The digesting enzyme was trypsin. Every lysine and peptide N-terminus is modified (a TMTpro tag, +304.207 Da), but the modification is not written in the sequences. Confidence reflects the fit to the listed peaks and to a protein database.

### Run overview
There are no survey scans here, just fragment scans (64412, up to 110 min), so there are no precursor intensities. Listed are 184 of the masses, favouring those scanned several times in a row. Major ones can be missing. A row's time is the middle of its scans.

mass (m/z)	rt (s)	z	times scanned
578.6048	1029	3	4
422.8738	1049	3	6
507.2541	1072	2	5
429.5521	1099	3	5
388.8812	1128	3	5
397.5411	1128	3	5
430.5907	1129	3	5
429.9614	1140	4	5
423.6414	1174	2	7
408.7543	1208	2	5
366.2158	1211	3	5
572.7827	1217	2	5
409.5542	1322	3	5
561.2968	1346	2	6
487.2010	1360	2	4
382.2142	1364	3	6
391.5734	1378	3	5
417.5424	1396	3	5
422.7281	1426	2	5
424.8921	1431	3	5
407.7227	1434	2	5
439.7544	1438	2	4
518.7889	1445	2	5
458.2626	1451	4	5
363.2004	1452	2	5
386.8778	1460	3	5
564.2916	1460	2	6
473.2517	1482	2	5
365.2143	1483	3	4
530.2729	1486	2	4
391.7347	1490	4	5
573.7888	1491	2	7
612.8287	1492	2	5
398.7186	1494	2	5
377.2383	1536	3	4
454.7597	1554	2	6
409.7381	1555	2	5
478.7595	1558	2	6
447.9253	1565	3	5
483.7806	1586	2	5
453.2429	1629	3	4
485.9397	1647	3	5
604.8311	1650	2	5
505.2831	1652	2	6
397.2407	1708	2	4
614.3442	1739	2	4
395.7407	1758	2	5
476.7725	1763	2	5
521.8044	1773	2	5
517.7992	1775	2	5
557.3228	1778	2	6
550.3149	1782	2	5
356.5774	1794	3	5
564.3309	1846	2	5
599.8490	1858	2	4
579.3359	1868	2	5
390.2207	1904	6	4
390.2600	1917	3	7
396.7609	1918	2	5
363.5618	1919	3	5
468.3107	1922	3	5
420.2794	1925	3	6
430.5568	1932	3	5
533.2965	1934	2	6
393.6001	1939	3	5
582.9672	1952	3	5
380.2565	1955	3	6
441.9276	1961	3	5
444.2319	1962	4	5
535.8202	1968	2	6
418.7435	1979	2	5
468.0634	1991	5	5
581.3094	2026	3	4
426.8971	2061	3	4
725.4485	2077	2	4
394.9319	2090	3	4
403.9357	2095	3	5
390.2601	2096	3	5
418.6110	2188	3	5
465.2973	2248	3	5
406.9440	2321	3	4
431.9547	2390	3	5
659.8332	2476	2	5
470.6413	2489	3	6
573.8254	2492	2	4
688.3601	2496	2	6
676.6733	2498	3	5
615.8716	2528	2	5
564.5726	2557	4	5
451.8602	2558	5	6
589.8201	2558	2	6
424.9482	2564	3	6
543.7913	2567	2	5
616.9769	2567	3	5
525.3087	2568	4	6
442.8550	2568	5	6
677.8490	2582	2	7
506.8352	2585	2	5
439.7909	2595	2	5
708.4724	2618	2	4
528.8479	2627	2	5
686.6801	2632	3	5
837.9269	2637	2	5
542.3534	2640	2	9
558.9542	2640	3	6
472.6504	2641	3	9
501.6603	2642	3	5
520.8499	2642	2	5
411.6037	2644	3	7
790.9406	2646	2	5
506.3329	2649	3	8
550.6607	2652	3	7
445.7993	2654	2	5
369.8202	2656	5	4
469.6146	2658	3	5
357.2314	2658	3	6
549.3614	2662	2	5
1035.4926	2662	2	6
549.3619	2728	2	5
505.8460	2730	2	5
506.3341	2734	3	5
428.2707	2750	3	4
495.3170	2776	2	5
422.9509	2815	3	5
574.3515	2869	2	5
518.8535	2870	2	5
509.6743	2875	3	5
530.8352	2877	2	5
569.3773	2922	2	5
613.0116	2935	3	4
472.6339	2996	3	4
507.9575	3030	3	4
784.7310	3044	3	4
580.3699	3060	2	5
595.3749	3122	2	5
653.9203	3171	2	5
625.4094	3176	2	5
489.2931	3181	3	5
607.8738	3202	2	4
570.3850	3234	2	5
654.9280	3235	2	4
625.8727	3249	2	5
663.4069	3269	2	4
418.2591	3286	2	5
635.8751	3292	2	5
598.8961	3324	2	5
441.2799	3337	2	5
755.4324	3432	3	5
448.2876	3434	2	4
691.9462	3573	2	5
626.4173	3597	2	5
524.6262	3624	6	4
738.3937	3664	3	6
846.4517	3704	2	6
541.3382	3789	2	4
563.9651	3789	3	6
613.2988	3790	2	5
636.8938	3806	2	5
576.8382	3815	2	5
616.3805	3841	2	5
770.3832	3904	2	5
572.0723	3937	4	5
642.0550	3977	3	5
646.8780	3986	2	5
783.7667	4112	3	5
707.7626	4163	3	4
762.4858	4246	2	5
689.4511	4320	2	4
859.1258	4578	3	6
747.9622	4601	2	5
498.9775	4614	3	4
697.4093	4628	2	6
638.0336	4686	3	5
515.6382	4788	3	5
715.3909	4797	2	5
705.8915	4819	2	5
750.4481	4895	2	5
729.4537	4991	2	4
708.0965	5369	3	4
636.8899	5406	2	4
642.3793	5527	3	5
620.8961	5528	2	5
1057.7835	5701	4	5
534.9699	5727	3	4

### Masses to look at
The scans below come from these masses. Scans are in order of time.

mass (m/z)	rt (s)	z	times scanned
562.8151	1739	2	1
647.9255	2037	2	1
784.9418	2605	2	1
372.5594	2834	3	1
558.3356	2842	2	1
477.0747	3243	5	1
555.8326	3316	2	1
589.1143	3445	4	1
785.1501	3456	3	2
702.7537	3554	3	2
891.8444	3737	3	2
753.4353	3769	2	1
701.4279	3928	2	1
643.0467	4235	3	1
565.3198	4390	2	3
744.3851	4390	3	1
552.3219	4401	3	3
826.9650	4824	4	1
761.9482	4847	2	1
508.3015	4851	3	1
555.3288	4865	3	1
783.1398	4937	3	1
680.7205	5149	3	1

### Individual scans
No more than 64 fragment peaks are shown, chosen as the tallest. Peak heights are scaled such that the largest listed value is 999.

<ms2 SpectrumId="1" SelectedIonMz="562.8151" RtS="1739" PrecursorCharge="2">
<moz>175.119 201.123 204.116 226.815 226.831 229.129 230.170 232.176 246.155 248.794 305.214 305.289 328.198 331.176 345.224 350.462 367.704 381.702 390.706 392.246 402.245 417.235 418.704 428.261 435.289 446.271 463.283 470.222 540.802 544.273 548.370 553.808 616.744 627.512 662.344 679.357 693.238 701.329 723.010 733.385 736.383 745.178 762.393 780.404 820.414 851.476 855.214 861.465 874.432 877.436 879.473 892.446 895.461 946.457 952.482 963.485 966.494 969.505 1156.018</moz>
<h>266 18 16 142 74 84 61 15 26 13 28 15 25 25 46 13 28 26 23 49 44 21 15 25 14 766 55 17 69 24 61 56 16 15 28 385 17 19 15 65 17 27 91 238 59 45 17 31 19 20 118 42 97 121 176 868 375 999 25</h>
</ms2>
Matched peaks:
y4: 446.27
b4: 679.36
y1: 175.12
b5: 780.40
b6: 879.47
b5-H2O: 762.39
y2-NH3: 229.13
y7: 733.39
parent-H2O^2: 553.81
b2: 463.28
b1: 392.25
y3: 345.22
a6: 851.48
b6-H2O: 861.47
y6: 662.34
intact tag: 305.21
y2: 246.16
y3-NH3: 328.20
y4-H2O: 428.26
y5-NH3: 544.27
a2: 435.29
Ranked matches:
1) SATDTVAR, probability 0.99

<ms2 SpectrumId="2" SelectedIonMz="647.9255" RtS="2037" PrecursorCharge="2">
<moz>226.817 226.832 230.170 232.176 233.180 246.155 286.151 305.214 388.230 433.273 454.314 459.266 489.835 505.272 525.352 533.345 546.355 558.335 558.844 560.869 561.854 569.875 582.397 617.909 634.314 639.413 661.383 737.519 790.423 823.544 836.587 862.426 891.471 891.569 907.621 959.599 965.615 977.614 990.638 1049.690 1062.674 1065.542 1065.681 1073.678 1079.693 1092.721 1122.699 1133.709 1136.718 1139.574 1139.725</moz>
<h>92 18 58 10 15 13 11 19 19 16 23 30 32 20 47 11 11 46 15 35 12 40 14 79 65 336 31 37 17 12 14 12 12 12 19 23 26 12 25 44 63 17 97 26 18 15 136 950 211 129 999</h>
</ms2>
Matched peaks:
parent-NH3^2: 639.41
b5^2: 525.35
y6: 558.34
b5: 1049.69
b1: 737.52
b6^2: 560.87
b4^2: 489.84
y5: 459.27
b3: 907.62
y4: 388.23
intact tag: 305.21
b2: 836.59
y2: 246.16
Ranked matches:
1) KVAAAAR, probability 0.99

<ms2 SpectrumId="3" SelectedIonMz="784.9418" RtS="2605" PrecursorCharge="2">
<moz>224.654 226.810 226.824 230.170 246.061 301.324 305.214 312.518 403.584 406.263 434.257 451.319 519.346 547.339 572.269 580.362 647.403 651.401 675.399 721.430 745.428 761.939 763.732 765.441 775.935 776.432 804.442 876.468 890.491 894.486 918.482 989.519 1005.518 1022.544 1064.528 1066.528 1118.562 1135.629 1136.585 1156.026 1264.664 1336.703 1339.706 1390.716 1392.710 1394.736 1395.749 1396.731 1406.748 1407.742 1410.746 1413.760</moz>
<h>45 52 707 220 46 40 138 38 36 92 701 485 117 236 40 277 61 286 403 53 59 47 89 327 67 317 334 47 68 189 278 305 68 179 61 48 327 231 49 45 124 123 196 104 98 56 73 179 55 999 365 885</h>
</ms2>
Matched peaks:
b1: 434.26
y1: 451.32
b3: 675.40
b4: 804.44
y4: 765.44
b7: 1118.56
parent-NH3^2: 776.43
b6: 989.52
y3: 651.40
b5: 918.48
y2: 580.36
b2: 547.34
y7: 1135.63
y5: 894.49
y6: 1022.54
intact tag: 305.21
a2: 519.35
a1: 406.26
a5: 890.49
y6-NH3: 1005.52
parent-H2O^2: 775.94
a3: 647.40
y5-H2O: 876.47
Ranked matches:
1) ELQENAEK, probability 0.99

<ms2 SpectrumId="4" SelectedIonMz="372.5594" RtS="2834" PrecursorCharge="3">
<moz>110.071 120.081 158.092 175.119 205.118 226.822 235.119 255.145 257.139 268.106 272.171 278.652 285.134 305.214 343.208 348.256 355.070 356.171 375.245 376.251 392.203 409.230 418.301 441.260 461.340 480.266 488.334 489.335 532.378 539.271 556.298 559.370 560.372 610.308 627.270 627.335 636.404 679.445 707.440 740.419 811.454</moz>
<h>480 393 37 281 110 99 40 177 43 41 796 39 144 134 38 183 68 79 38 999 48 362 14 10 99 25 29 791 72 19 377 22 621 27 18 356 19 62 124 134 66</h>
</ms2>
Matched peaks:
b1: 376.25
y2: 272.17
b2: 489.34
b3: 560.37
imm. H: 110.07
imm. F: 120.08
y4: 556.30
y3: 409.23
y5: 627.34
y1: 175.12
a1: 348.26
y2-NH3: 255.15
FH internal: 285.13
intact tag: 305.21
y6: 740.42
b4: 707.44
y3^2: 205.12
a2: 461.34
AFH internal: 356.17
a3: 532.38
a4: 679.45
y3-NH3: 392.20
FH-CO internal: 257.14
HP internal: 235.12
y4^2: 278.65
y1-NH3: 158.09
y5-NH3: 610.31
y4-NH3: 539.27
Ranked matches:
1) ALAFHPR, probability 0.99

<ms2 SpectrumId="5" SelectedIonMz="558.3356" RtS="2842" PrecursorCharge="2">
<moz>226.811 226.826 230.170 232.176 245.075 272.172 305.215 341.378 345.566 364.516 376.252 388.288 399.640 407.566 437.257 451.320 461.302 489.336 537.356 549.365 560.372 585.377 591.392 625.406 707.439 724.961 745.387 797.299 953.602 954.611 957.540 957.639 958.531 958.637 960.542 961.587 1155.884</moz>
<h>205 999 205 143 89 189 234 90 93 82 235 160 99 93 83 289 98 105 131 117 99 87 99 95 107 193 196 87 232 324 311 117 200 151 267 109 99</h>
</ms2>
The same neutral mass as scan 4, in a different charge state and at about the same time. The peaks in common include that scan's b1, b2, b3, b4 and y2.
Matched peaks:
b1: 376.25
intact tag: 305.22
y2: 272.17
b4: 707.44
b2: 489.34
b3: 560.37
Ranked matches:
1) ALAFHPR, probability 0.90

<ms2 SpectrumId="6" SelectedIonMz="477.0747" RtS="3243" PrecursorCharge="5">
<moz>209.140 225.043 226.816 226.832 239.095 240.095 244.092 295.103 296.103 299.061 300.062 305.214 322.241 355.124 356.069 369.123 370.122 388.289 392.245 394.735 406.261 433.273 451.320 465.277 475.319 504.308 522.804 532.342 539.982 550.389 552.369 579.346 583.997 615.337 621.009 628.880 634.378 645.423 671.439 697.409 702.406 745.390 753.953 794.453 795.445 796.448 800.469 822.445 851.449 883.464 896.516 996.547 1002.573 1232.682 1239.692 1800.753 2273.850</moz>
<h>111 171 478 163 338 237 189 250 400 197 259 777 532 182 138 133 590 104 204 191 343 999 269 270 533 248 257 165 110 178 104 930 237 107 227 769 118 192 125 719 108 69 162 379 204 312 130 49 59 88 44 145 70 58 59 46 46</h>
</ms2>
Matched peaks:
b1: 433.27
y6^2: 579.35
intact tag: 305.21
y7^2: 628.88
y8^2: 697.41
parent^3: 794.45
y8^3: 465.28
y1: 451.32
y5^2: 522.80
b2: 504.31
y11^3: 584.00
y9^2: 753.95
b3-NH3: 615.34
Ranked matches:
1) QAQDQLHVLWNHRK, probability 0.99

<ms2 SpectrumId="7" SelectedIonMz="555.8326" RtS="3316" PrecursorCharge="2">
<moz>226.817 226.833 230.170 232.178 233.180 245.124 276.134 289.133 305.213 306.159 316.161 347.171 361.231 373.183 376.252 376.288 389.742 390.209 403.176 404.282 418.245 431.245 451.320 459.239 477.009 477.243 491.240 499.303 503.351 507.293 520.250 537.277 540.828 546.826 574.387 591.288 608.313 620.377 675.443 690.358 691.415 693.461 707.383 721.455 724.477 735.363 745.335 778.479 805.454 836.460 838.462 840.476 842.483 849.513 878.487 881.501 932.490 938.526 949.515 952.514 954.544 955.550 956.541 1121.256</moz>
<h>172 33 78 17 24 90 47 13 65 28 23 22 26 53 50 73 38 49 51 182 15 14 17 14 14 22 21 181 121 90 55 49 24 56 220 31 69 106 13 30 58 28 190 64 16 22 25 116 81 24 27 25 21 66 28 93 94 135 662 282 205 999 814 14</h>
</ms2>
Matched peaks:
b3: 574.39
y7: 707.38
b1: 404.28
b2: 503.35
b5: 778.48
y2-NH3: 245.12
a1: 376.29
y6: 608.31
b6: 849.51
intact tag: 305.21
b4: 721.46
parent-H2O^2: 546.83
y5-NH3: 520.25
y4-NH3: 373.18
y4: 390.21
y5: 537.28
AFG internal: 276.13
y6-NH3: 591.29
y7-NH3: 690.36
a4: 693.46
y3-NH3: 316.16
AFGA internal: 347.17
Ranked matches:
1) VVAFGASR, probability 0.99
Looks chimeric with: AMLANMR, charge 2, m/z 555.81; its peaks: y2 306.16, y4 491.24, b2 507.29, b3 620.38, b4 691.42, y6 735.36, b5 805.45

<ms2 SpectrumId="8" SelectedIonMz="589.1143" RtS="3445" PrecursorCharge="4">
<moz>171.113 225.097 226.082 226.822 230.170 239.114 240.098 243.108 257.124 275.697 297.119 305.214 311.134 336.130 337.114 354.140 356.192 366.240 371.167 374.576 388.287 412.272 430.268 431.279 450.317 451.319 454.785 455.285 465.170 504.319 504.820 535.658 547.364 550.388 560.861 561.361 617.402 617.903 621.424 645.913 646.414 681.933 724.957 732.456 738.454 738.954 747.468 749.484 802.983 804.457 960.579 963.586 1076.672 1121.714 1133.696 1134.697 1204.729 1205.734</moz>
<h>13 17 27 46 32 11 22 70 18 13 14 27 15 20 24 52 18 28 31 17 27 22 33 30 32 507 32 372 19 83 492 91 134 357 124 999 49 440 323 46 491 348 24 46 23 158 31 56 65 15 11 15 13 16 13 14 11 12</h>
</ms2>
Matched peaks:
b5^2: 561.36
y1: 451.32
b4^2: 504.82
b7^2: 646.41
b6^2: 617.90
b3^2: 455.29
y2: 550.39
b8^2: 681.93
y3: 621.42
b9^2: 738.95
NQ internal: 243.11
b10^2: 802.98
y4: 749.48
y4-NH3: 732.46
NQQ internal: 371.17
intact tag: 305.21
IGAN internal: 356.19
QQ internal: 257.12
b5: 1121.71
IG internal: 171.11
y2^2: 275.70
Ranked matches:
1) KGDVIIGANQQAVK, probability 0.99

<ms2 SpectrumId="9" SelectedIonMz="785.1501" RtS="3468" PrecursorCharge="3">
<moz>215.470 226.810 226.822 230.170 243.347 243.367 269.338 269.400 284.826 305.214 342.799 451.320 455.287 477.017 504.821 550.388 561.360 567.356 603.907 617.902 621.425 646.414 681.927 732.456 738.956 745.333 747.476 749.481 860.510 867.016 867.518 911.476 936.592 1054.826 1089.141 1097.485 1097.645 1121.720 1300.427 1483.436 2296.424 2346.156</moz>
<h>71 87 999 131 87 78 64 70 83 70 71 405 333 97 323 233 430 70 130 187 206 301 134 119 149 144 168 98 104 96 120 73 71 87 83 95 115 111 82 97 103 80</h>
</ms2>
Same neutral mass as scan 8, at another charge and at about the same time. Shared peaks include that scan's b6^2, b7^2, b8^2, b9^2, y1, y2, y3 and y4.
Matched peaks:
b5^2: 561.36
y1: 451.32
b3^2: 455.29
b4^2: 504.82
b7^2: 646.41
y2: 550.39
y3: 621.43
b6^2: 617.90
b9^2: 738.96
b8^2: 681.93
b11^2 isotope: 867.52
y4-NH3: 732.46
b5: 1121.72
y5-NH3: 860.51
y4: 749.48
b11^2: 867.02
intact tag: 305.21
Ranked matches:
1) KGDVIIGANQQAVK, probability 0.99

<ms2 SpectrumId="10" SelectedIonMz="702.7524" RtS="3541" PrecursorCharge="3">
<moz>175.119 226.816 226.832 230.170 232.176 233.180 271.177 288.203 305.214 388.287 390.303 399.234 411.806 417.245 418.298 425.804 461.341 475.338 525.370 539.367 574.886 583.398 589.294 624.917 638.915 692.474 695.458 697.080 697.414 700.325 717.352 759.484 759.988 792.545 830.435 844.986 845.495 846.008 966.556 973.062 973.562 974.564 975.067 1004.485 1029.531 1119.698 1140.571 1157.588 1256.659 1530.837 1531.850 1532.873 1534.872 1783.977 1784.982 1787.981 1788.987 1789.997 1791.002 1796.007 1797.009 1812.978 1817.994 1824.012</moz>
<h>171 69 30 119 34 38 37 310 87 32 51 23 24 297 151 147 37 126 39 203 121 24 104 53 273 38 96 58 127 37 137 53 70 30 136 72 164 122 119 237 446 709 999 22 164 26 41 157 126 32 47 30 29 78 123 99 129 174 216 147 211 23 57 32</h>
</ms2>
Matched peaks:
y2: 288.20
y3: 417.25
b6^2: 638.92
b4^2: 539.37
y1: 175.12
y9: 1029.53
y10: 1157.59
b1: 418.30
b2^2: 425.80
y6: 717.35
y7: 830.44
parent-NH3^3 isotope: 697.41
y11: 1256.66
b3^2: 475.34
b5^2: 574.89
y5: 589.29
b7^2: 695.46
intact tag: 305.21
y12^2: 844.99
b8^2 isotope: 759.99
parent-NH3^3: 697.08
b8^2: 759.48
a1: 390.30
y10-NH3: 1140.57
y6-NH3: 700.33
y2-NH3: 271.18
y3-H2O: 399.23
Ranked matches:
1) LKVQAQIQGDEIR, probability 0.99

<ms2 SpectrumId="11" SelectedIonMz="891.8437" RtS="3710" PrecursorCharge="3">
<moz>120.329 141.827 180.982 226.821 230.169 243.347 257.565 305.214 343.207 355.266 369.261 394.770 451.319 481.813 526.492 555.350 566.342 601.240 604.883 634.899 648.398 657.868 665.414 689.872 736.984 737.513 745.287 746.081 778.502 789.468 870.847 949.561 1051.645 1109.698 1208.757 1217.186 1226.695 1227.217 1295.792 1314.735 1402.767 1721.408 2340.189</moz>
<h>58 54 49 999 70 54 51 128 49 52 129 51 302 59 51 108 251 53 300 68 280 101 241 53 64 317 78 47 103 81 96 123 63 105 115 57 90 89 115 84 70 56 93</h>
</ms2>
Matched peaks:
b1: 737.51
y1: 451.32
b5^2: 604.88
b6^2: 648.40
y2: 566.34
y3: 665.41
b1^2: 369.26
intact tag: 305.21
y6: 949.56
b5: 1208.76
b6: 1295.79
b4^2: 555.35
b4: 1109.70
y4: 778.50
y10-CH4SO^2: 657.87
y10-CH4SO: 1314.74
b9^2: 789.47
b3^2: 481.81
PGQM[Oxidation]GN internal: 601.24
y10^2: 689.87
Ranked matches:
1) KPQFVSPGQM[Oxidation]GNIVDK, probability 0.99

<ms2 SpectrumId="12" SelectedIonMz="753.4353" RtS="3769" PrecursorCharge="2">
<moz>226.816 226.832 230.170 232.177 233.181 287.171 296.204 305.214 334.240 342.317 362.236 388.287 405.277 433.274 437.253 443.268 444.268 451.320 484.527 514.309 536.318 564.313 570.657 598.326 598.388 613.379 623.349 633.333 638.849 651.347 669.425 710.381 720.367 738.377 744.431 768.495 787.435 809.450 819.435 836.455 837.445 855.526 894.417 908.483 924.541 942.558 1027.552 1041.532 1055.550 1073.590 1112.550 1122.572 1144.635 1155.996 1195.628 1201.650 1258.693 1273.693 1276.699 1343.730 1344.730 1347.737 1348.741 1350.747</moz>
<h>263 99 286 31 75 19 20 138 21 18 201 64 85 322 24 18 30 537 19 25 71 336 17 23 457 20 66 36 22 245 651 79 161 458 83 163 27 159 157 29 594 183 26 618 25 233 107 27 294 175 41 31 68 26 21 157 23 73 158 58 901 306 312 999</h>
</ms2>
Matched peaks:
y3: 669.43
b7: 908.48
b6: 837.45
y1: 451.32
b5: 738.38
y2: 598.39
b3: 564.31
b2: 433.27
b8: 1055.55
b4: 651.35
y6: 942.56
b1: 362.24
y5: 855.53
y7: 1073.59
y4: 768.50
b5-H2O: 720.37
a6: 809.45
b6-H2O: 819.44
intact tag: 305.21
a8: 1027.55
a2: 405.28
parent-H2O^2: 744.43
a5: 710.38
a3: 536.32
y8: 1144.64
a4: 623.35
b4-H2O: 633.33
y6-H2O: 924.54
a1: 334.24
Ranked matches:
1) GAMSSVAFK, probability 0.99

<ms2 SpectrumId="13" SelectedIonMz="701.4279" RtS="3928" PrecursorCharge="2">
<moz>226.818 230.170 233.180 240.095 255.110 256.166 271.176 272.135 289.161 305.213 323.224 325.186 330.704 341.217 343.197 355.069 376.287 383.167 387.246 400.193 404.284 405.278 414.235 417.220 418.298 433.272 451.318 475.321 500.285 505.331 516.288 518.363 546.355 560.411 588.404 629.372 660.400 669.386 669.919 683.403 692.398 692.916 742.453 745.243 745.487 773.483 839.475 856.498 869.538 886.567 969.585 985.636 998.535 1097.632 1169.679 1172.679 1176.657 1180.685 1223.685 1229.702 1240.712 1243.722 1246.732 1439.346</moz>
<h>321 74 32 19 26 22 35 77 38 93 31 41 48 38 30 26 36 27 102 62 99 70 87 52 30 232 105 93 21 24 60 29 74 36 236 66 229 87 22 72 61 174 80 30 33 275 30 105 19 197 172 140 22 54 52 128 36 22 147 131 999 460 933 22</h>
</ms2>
Matched peaks:
b4: 773.48
b1: 433.27
b3: 660.40
b5: 886.57
parent-NH3^2: 692.92
y8: 969.59
b6: 985.64
y7: 856.50
intact tag: 305.21
y6: 742.45
y2-NH3: 272.14
b2: 546.36
a1: 405.28
y5: 629.37
y3-NH3: 400.19
y4: 516.29
y3: 417.22
LNL internal: 341.22
y2: 289.16
a4: 745.49
y7-NH3: 839.48
a2: 518.36
b5-NH3: 869.54
Ranked matches:
1) QLNLLVQNR, probability 0.99

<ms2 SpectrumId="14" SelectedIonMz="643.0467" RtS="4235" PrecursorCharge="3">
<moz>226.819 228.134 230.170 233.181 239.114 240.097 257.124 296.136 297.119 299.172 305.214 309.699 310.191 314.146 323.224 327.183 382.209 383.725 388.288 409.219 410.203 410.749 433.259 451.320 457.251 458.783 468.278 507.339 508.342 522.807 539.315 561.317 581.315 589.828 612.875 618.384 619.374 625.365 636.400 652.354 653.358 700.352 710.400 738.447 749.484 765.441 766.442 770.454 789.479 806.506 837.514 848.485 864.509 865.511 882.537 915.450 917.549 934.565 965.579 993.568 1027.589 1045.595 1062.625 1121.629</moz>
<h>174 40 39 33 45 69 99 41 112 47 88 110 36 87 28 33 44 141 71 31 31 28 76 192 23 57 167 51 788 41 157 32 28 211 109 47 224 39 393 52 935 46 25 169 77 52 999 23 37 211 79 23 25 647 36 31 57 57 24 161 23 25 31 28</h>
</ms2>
Matched peaks:
b4: 766.44
b3: 653.36
y2: 508.34
b5: 865.51
y3: 636.40
y3-NH3: 619.37
y5: 806.51
y1: 451.32
a4: 738.45
b1: 468.28
b6: 993.57
b2: 539.32
QQ internal: 257.12
intact tag: 305.21
QQG internal: 314.15
a5: 837.51
y4: 749.48
y6: 934.57
ANL internal: 299.17
NL internal: 228.13
a3: 625.37
y5-NH3: 789.48
y3-NH3^2: 310.19
y7: 1062.63
b7: 1121.63
y7-NH3: 1045.60
a6: 965.58
b5-NH3: 848.49
Ranked matches:
1) YANLVQQGLQGK, probability 0.99

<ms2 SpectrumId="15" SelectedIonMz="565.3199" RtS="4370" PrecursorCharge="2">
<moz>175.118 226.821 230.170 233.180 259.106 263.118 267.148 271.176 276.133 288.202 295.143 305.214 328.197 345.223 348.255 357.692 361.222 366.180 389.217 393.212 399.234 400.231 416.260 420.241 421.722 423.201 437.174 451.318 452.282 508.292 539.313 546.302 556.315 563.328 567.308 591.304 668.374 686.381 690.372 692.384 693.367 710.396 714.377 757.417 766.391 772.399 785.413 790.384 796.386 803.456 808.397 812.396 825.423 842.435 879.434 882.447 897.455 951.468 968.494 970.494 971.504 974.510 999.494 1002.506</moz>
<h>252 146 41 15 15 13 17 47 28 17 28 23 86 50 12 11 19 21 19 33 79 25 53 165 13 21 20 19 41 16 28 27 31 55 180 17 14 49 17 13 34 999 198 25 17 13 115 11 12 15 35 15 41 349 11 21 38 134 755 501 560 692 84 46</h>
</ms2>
Matched peaks:
y6: 710.40
b5: 842.44
y1: 175.12
b3: 714.38
b2: 567.31
b1: 420.24
b4: 785.41
y3-NH3: 328.20
y4-NH3: 399.23
y5: 563.33
y4: 416.26
y3: 345.22
a3: 686.38
y2-NH3: 271.18
y6-NH3: 693.37
parent-H2O^2: 556.32
FF internal: 295.14
FAG internal: 276.13
a2: 539.31
y5-NH3: 546.30
a4: 757.42
intact tag: 305.21
FFA internal: 366.18
FFAG internal: 423.20
FAGI internal: 389.22
y2: 288.20
FF-CO internal: 267.15
Ranked matches:
1) DFFAGIR, probability 0.85
2) DFFAGLR, probability 0.15

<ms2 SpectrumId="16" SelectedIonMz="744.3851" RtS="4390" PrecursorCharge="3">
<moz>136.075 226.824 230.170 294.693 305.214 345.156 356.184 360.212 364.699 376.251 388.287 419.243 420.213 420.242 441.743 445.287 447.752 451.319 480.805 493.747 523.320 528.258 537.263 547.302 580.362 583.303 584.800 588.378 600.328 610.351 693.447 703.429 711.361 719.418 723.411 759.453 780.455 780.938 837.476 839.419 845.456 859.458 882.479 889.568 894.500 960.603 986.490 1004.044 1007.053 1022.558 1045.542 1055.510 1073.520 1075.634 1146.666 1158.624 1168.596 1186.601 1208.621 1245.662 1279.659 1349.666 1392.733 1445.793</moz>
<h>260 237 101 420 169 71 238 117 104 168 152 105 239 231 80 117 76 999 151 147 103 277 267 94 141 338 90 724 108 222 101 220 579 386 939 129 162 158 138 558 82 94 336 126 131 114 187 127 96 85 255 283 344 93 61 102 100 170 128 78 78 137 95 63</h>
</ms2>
Matched peaks:
y1: 451.32
y2: 588.38
b3: 711.36
b4: 839.42
y2^2: 294.69
y3: 719.42
b6: 1073.52
b2: 583.30
y4: 882.48
b6-H2O: 1055.51
imm. Y: 136.08
y5: 1045.54
b1: 420.24
b5: 986.49
b7: 1186.60
intact tag: 305.21
b8: 1349.67
y3^2: 360.21
y6: 1158.62
b7-H2O: 1168.60
y8: 1392.73
y4^2: 441.74
y7: 1245.66
Ranked matches:
1) DYQQFSLYYMHK, probability 0.99

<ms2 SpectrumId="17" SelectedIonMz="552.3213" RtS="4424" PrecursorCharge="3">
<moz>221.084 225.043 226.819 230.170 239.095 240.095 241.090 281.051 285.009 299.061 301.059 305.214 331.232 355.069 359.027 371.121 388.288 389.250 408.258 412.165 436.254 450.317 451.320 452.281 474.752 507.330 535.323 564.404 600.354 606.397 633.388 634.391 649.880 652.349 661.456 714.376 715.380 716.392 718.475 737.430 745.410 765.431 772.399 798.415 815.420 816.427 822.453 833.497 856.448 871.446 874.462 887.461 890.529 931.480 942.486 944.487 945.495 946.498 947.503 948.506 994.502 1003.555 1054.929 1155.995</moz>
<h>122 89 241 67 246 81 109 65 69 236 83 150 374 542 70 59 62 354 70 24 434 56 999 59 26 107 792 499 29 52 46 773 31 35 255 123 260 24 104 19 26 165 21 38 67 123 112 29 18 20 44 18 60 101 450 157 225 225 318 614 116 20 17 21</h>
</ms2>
Matched peaks:
y1: 451.32
b2: 535.32
b3: 634.39
y2: 564.40
b1: 436.25
y3^2: 331.23
y3: 661.46
b4: 765.43
intact tag: 305.21
b7: 994.50
b5: 822.45
a2: 507.33
y4: 718.48
a1: 408.26
y6: 890.53
a3: 606.40
y5: 833.50
Ranked matches:
1) MVVMGN[Deamidated]GPLK, probability 0.99

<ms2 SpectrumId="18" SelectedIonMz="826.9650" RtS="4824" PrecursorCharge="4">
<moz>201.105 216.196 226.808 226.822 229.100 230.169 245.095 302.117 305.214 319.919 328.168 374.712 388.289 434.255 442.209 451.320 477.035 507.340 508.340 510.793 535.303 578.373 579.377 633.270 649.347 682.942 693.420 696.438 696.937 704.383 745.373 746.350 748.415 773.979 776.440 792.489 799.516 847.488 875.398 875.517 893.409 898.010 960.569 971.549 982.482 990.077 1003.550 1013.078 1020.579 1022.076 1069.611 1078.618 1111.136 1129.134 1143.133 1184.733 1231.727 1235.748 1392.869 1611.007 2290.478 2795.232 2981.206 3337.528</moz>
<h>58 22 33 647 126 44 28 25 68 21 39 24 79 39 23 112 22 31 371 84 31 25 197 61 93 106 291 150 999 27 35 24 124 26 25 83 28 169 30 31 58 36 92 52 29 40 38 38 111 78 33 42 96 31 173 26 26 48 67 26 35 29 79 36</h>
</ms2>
Matched peaks:
b7^2: 696.94
y2: 508.34
y4: 693.42
y3: 579.38
b15^2: 1143.13
b5: 847.49
PM internal: 229.10
b4: 748.42
y1: 451.32
y7: 1020.58
b3: 649.35
b6: 960.57
y7^2: 510.79
y5: 792.49
b13^2: 1022.08
intact tag: 305.21
b7: 1392.87
PM-CO internal: 201.11
b12^2: 971.55
b14^2: 1078.62
b1: 434.26
PMV internal: 328.17
b13-H2O^2: 1013.08
y7-NH3: 1003.55
b11^2: 898.01
b14-H2O^2: 1069.61
b2: 535.30
b9^2: 773.98
PGM[Oxidation] internal: 302.12
PMVN internal: 442.21
Ranked matches:
1) ETNVVLKPGM[Oxidation]TFTIEPMVNAGK, probability 0.99

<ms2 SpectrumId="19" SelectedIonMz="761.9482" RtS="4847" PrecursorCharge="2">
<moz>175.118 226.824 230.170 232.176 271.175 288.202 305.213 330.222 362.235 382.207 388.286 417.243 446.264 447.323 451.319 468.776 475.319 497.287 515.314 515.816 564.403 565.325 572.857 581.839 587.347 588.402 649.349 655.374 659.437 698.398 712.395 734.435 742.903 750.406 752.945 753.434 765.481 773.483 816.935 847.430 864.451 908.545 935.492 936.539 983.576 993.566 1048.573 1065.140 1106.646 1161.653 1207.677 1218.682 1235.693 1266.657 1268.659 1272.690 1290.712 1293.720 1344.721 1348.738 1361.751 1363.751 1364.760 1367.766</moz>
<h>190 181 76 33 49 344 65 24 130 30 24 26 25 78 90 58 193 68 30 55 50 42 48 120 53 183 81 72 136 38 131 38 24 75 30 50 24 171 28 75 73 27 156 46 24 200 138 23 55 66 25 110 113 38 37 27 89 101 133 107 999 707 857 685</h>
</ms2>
Matched peaks:
y2: 288.20
b7: 993.57
b2: 475.32
y1: 175.12
b3: 588.40
b5: 773.48
y8: 935.49
y9: 1048.57
b4: 659.44
b1: 362.24
b9: 1235.69
a2: 447.32
y7-NH3: 847.43
y6: 750.41
y7: 864.45
y10: 1161.65
intact tag: 305.21
b8: 1106.65
y5: 587.35
parent-NH3^2: 753.43
y2-NH3: 271.18
b6: 936.54
parent-H2O^2: 752.95
a6: 908.55
y3: 417.24
Ranked matches:
1) GILANYGIELR, probability 0.99

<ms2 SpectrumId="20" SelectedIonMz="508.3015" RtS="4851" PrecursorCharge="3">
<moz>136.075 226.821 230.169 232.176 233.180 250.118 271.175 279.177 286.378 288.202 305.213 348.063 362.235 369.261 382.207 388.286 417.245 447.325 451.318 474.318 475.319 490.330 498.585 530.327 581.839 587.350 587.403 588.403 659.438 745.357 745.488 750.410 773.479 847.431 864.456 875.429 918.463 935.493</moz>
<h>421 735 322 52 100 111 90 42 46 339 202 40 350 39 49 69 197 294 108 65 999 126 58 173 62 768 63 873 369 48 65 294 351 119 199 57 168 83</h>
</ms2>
Same neutral mass as scan 19, in a different charge state and at about the same time. Recurring here: that scan's b4, b5, y2, y3, y5, y6, y7 and y8.
Matched peaks:
b2: 475.32
b3: 588.40
y5: 587.35
imm. Y: 136.08
b4: 659.44
b5: 773.48
b1: 362.24
y2: 288.20
a2: 447.33
y6: 750.41
intact tag: 305.21
y7: 864.46
y3: 417.25
y4: 530.33
y8-NH3: 918.46
y7-NH3: 847.43
y2-NH3: 271.18
y8: 935.49
a5: 745.49
Ranked matches:
1) GILANYGIELR, probability 0.99

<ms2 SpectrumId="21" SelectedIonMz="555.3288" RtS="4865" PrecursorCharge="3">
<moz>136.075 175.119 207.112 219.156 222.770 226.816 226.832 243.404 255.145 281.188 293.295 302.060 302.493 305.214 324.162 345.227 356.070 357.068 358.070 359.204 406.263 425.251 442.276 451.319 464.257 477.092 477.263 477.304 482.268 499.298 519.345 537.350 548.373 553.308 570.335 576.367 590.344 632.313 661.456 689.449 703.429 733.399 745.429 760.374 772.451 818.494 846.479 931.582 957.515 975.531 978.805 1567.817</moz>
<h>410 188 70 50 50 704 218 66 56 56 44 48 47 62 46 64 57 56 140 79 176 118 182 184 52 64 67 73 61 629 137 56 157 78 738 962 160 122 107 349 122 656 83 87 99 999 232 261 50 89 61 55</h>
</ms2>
Matched peaks:
b5: 818.49
b3: 576.37
y6: 570.34
y7: 733.40
y5: 499.30
imm. Y: 136.08
b4: 689.45
b6: 931.58
y8: 846.48
y1: 175.12
y4: 442.28
b1: 406.26
a3: 548.37
b2: 519.35
y4-NH3: 425.25
a4: 661.46
y9: 975.53
y6-NH3: 553.31
y3: 345.23
intact tag: 305.21
y5-NH3: 482.27
y9-H2O: 957.52
Ranked matches:
1) TLGIELYAGPGLR, probability 0.99

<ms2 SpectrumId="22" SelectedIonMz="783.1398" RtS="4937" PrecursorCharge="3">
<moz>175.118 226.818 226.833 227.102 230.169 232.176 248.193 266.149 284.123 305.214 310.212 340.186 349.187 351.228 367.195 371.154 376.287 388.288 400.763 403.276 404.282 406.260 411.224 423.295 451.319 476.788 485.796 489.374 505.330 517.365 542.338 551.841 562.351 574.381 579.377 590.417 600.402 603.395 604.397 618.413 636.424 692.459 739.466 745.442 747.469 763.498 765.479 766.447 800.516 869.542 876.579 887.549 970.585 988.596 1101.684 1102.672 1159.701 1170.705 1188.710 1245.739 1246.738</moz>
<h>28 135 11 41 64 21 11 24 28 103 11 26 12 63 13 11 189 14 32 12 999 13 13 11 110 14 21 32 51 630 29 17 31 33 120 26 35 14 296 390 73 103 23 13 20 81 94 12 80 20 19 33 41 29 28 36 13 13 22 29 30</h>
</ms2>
Matched peaks:
b3: 604.40
y2: 579.38
y1: 451.32
y3: 692.46
intact tag: 305.21
y4: 763.50
b5: 800.52
b2: 505.33
b7-H2O: 970.59
y7: 1102.67
b6: 887.55
y2-NH3: 562.35
y9: 1246.74
b10: 1245.74
b7: 988.60
b8: 1101.68
GPE internal: 284.12
PEL internal: 340.19
b9: 1188.71
b6-H2O: 869.54
y5: 876.58
y7^2: 551.84
b1: 406.26
b9-H2O: 1170.71
y8: 1159.70
PELA internal: 411.22
SGPE internal: 371.15
Ranked matches:
1) TVVPVSTLSGPELALQK, probability 0.99

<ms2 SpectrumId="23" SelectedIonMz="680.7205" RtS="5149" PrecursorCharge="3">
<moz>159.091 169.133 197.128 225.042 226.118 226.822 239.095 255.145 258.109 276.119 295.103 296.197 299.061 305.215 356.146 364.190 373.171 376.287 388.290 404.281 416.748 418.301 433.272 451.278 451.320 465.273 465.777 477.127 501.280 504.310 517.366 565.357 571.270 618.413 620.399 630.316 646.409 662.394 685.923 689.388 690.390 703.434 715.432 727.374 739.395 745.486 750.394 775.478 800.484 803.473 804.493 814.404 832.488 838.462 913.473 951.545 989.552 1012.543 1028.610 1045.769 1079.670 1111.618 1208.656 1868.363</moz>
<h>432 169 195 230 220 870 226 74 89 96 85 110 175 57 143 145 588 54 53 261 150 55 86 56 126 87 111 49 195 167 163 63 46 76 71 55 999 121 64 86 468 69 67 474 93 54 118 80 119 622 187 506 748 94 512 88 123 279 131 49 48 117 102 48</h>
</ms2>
Matched peaks:
b3: 646.41
b4: 832.49
y9: 913.47
y8: 814.40
y7: 727.37
imm. W: 159.09
y10: 1012.54
b1: 404.28
PV internal: 197.13
y5: 501.28
a4: 804.49
PV-CO internal: 169.13
b2: 517.37
y7^2: 364.19
b6: 1028.61
y11: 1111.62
PVV internal: 296.20
y12: 1208.66
a3: 618.41
y2-NH3: 255.15
intact tag: 305.22
y6: 630.32
a1: 376.29
Ranked matches:
1) VLEWPVVVSPEGTAPR, probability 0.99
Looks chimeric with: GAAWLWPQE, charge 2, m/z 681.36; its peaks: y2 276.12, y3 373.17, b2 433.27, b3 504.31, b4 690.39, b5 803.47, b6 989.55

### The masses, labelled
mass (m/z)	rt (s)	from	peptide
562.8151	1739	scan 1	SATDTVAR
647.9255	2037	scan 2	KVAAAAR
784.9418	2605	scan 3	ELQENAEK
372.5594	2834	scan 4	ALAFHPR
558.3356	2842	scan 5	ALAFHPR
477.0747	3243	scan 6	QAQDQLHVLWNHRK
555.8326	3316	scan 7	VVAFGASR
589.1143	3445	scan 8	KGDVIIGANQQAVK
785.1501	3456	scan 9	KGDVIIGANQQAVK
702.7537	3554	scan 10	LKVQAQIQGDEIR
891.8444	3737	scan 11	KPQFVSPGQM[Oxidation]GNIVDK
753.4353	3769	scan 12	GAMSSVAFK
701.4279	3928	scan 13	QLNLLVQNR
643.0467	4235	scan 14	YANLVQQGLQGK
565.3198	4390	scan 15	DFFAGIR
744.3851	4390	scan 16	DYQQFSLYYMHK
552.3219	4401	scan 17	MVVMGN[Deamidated]GPLK
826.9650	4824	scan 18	ETNVVLKPGM[Oxidation]TFTIEPMVNAGK
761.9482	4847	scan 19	GILANYGIELR
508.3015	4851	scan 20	GILANYGIELR
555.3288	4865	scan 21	TLGIELYAGPGLR
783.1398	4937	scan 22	TVVPVSTLSGPELALQK
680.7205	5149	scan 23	VLEWPVVVSPEGTAPR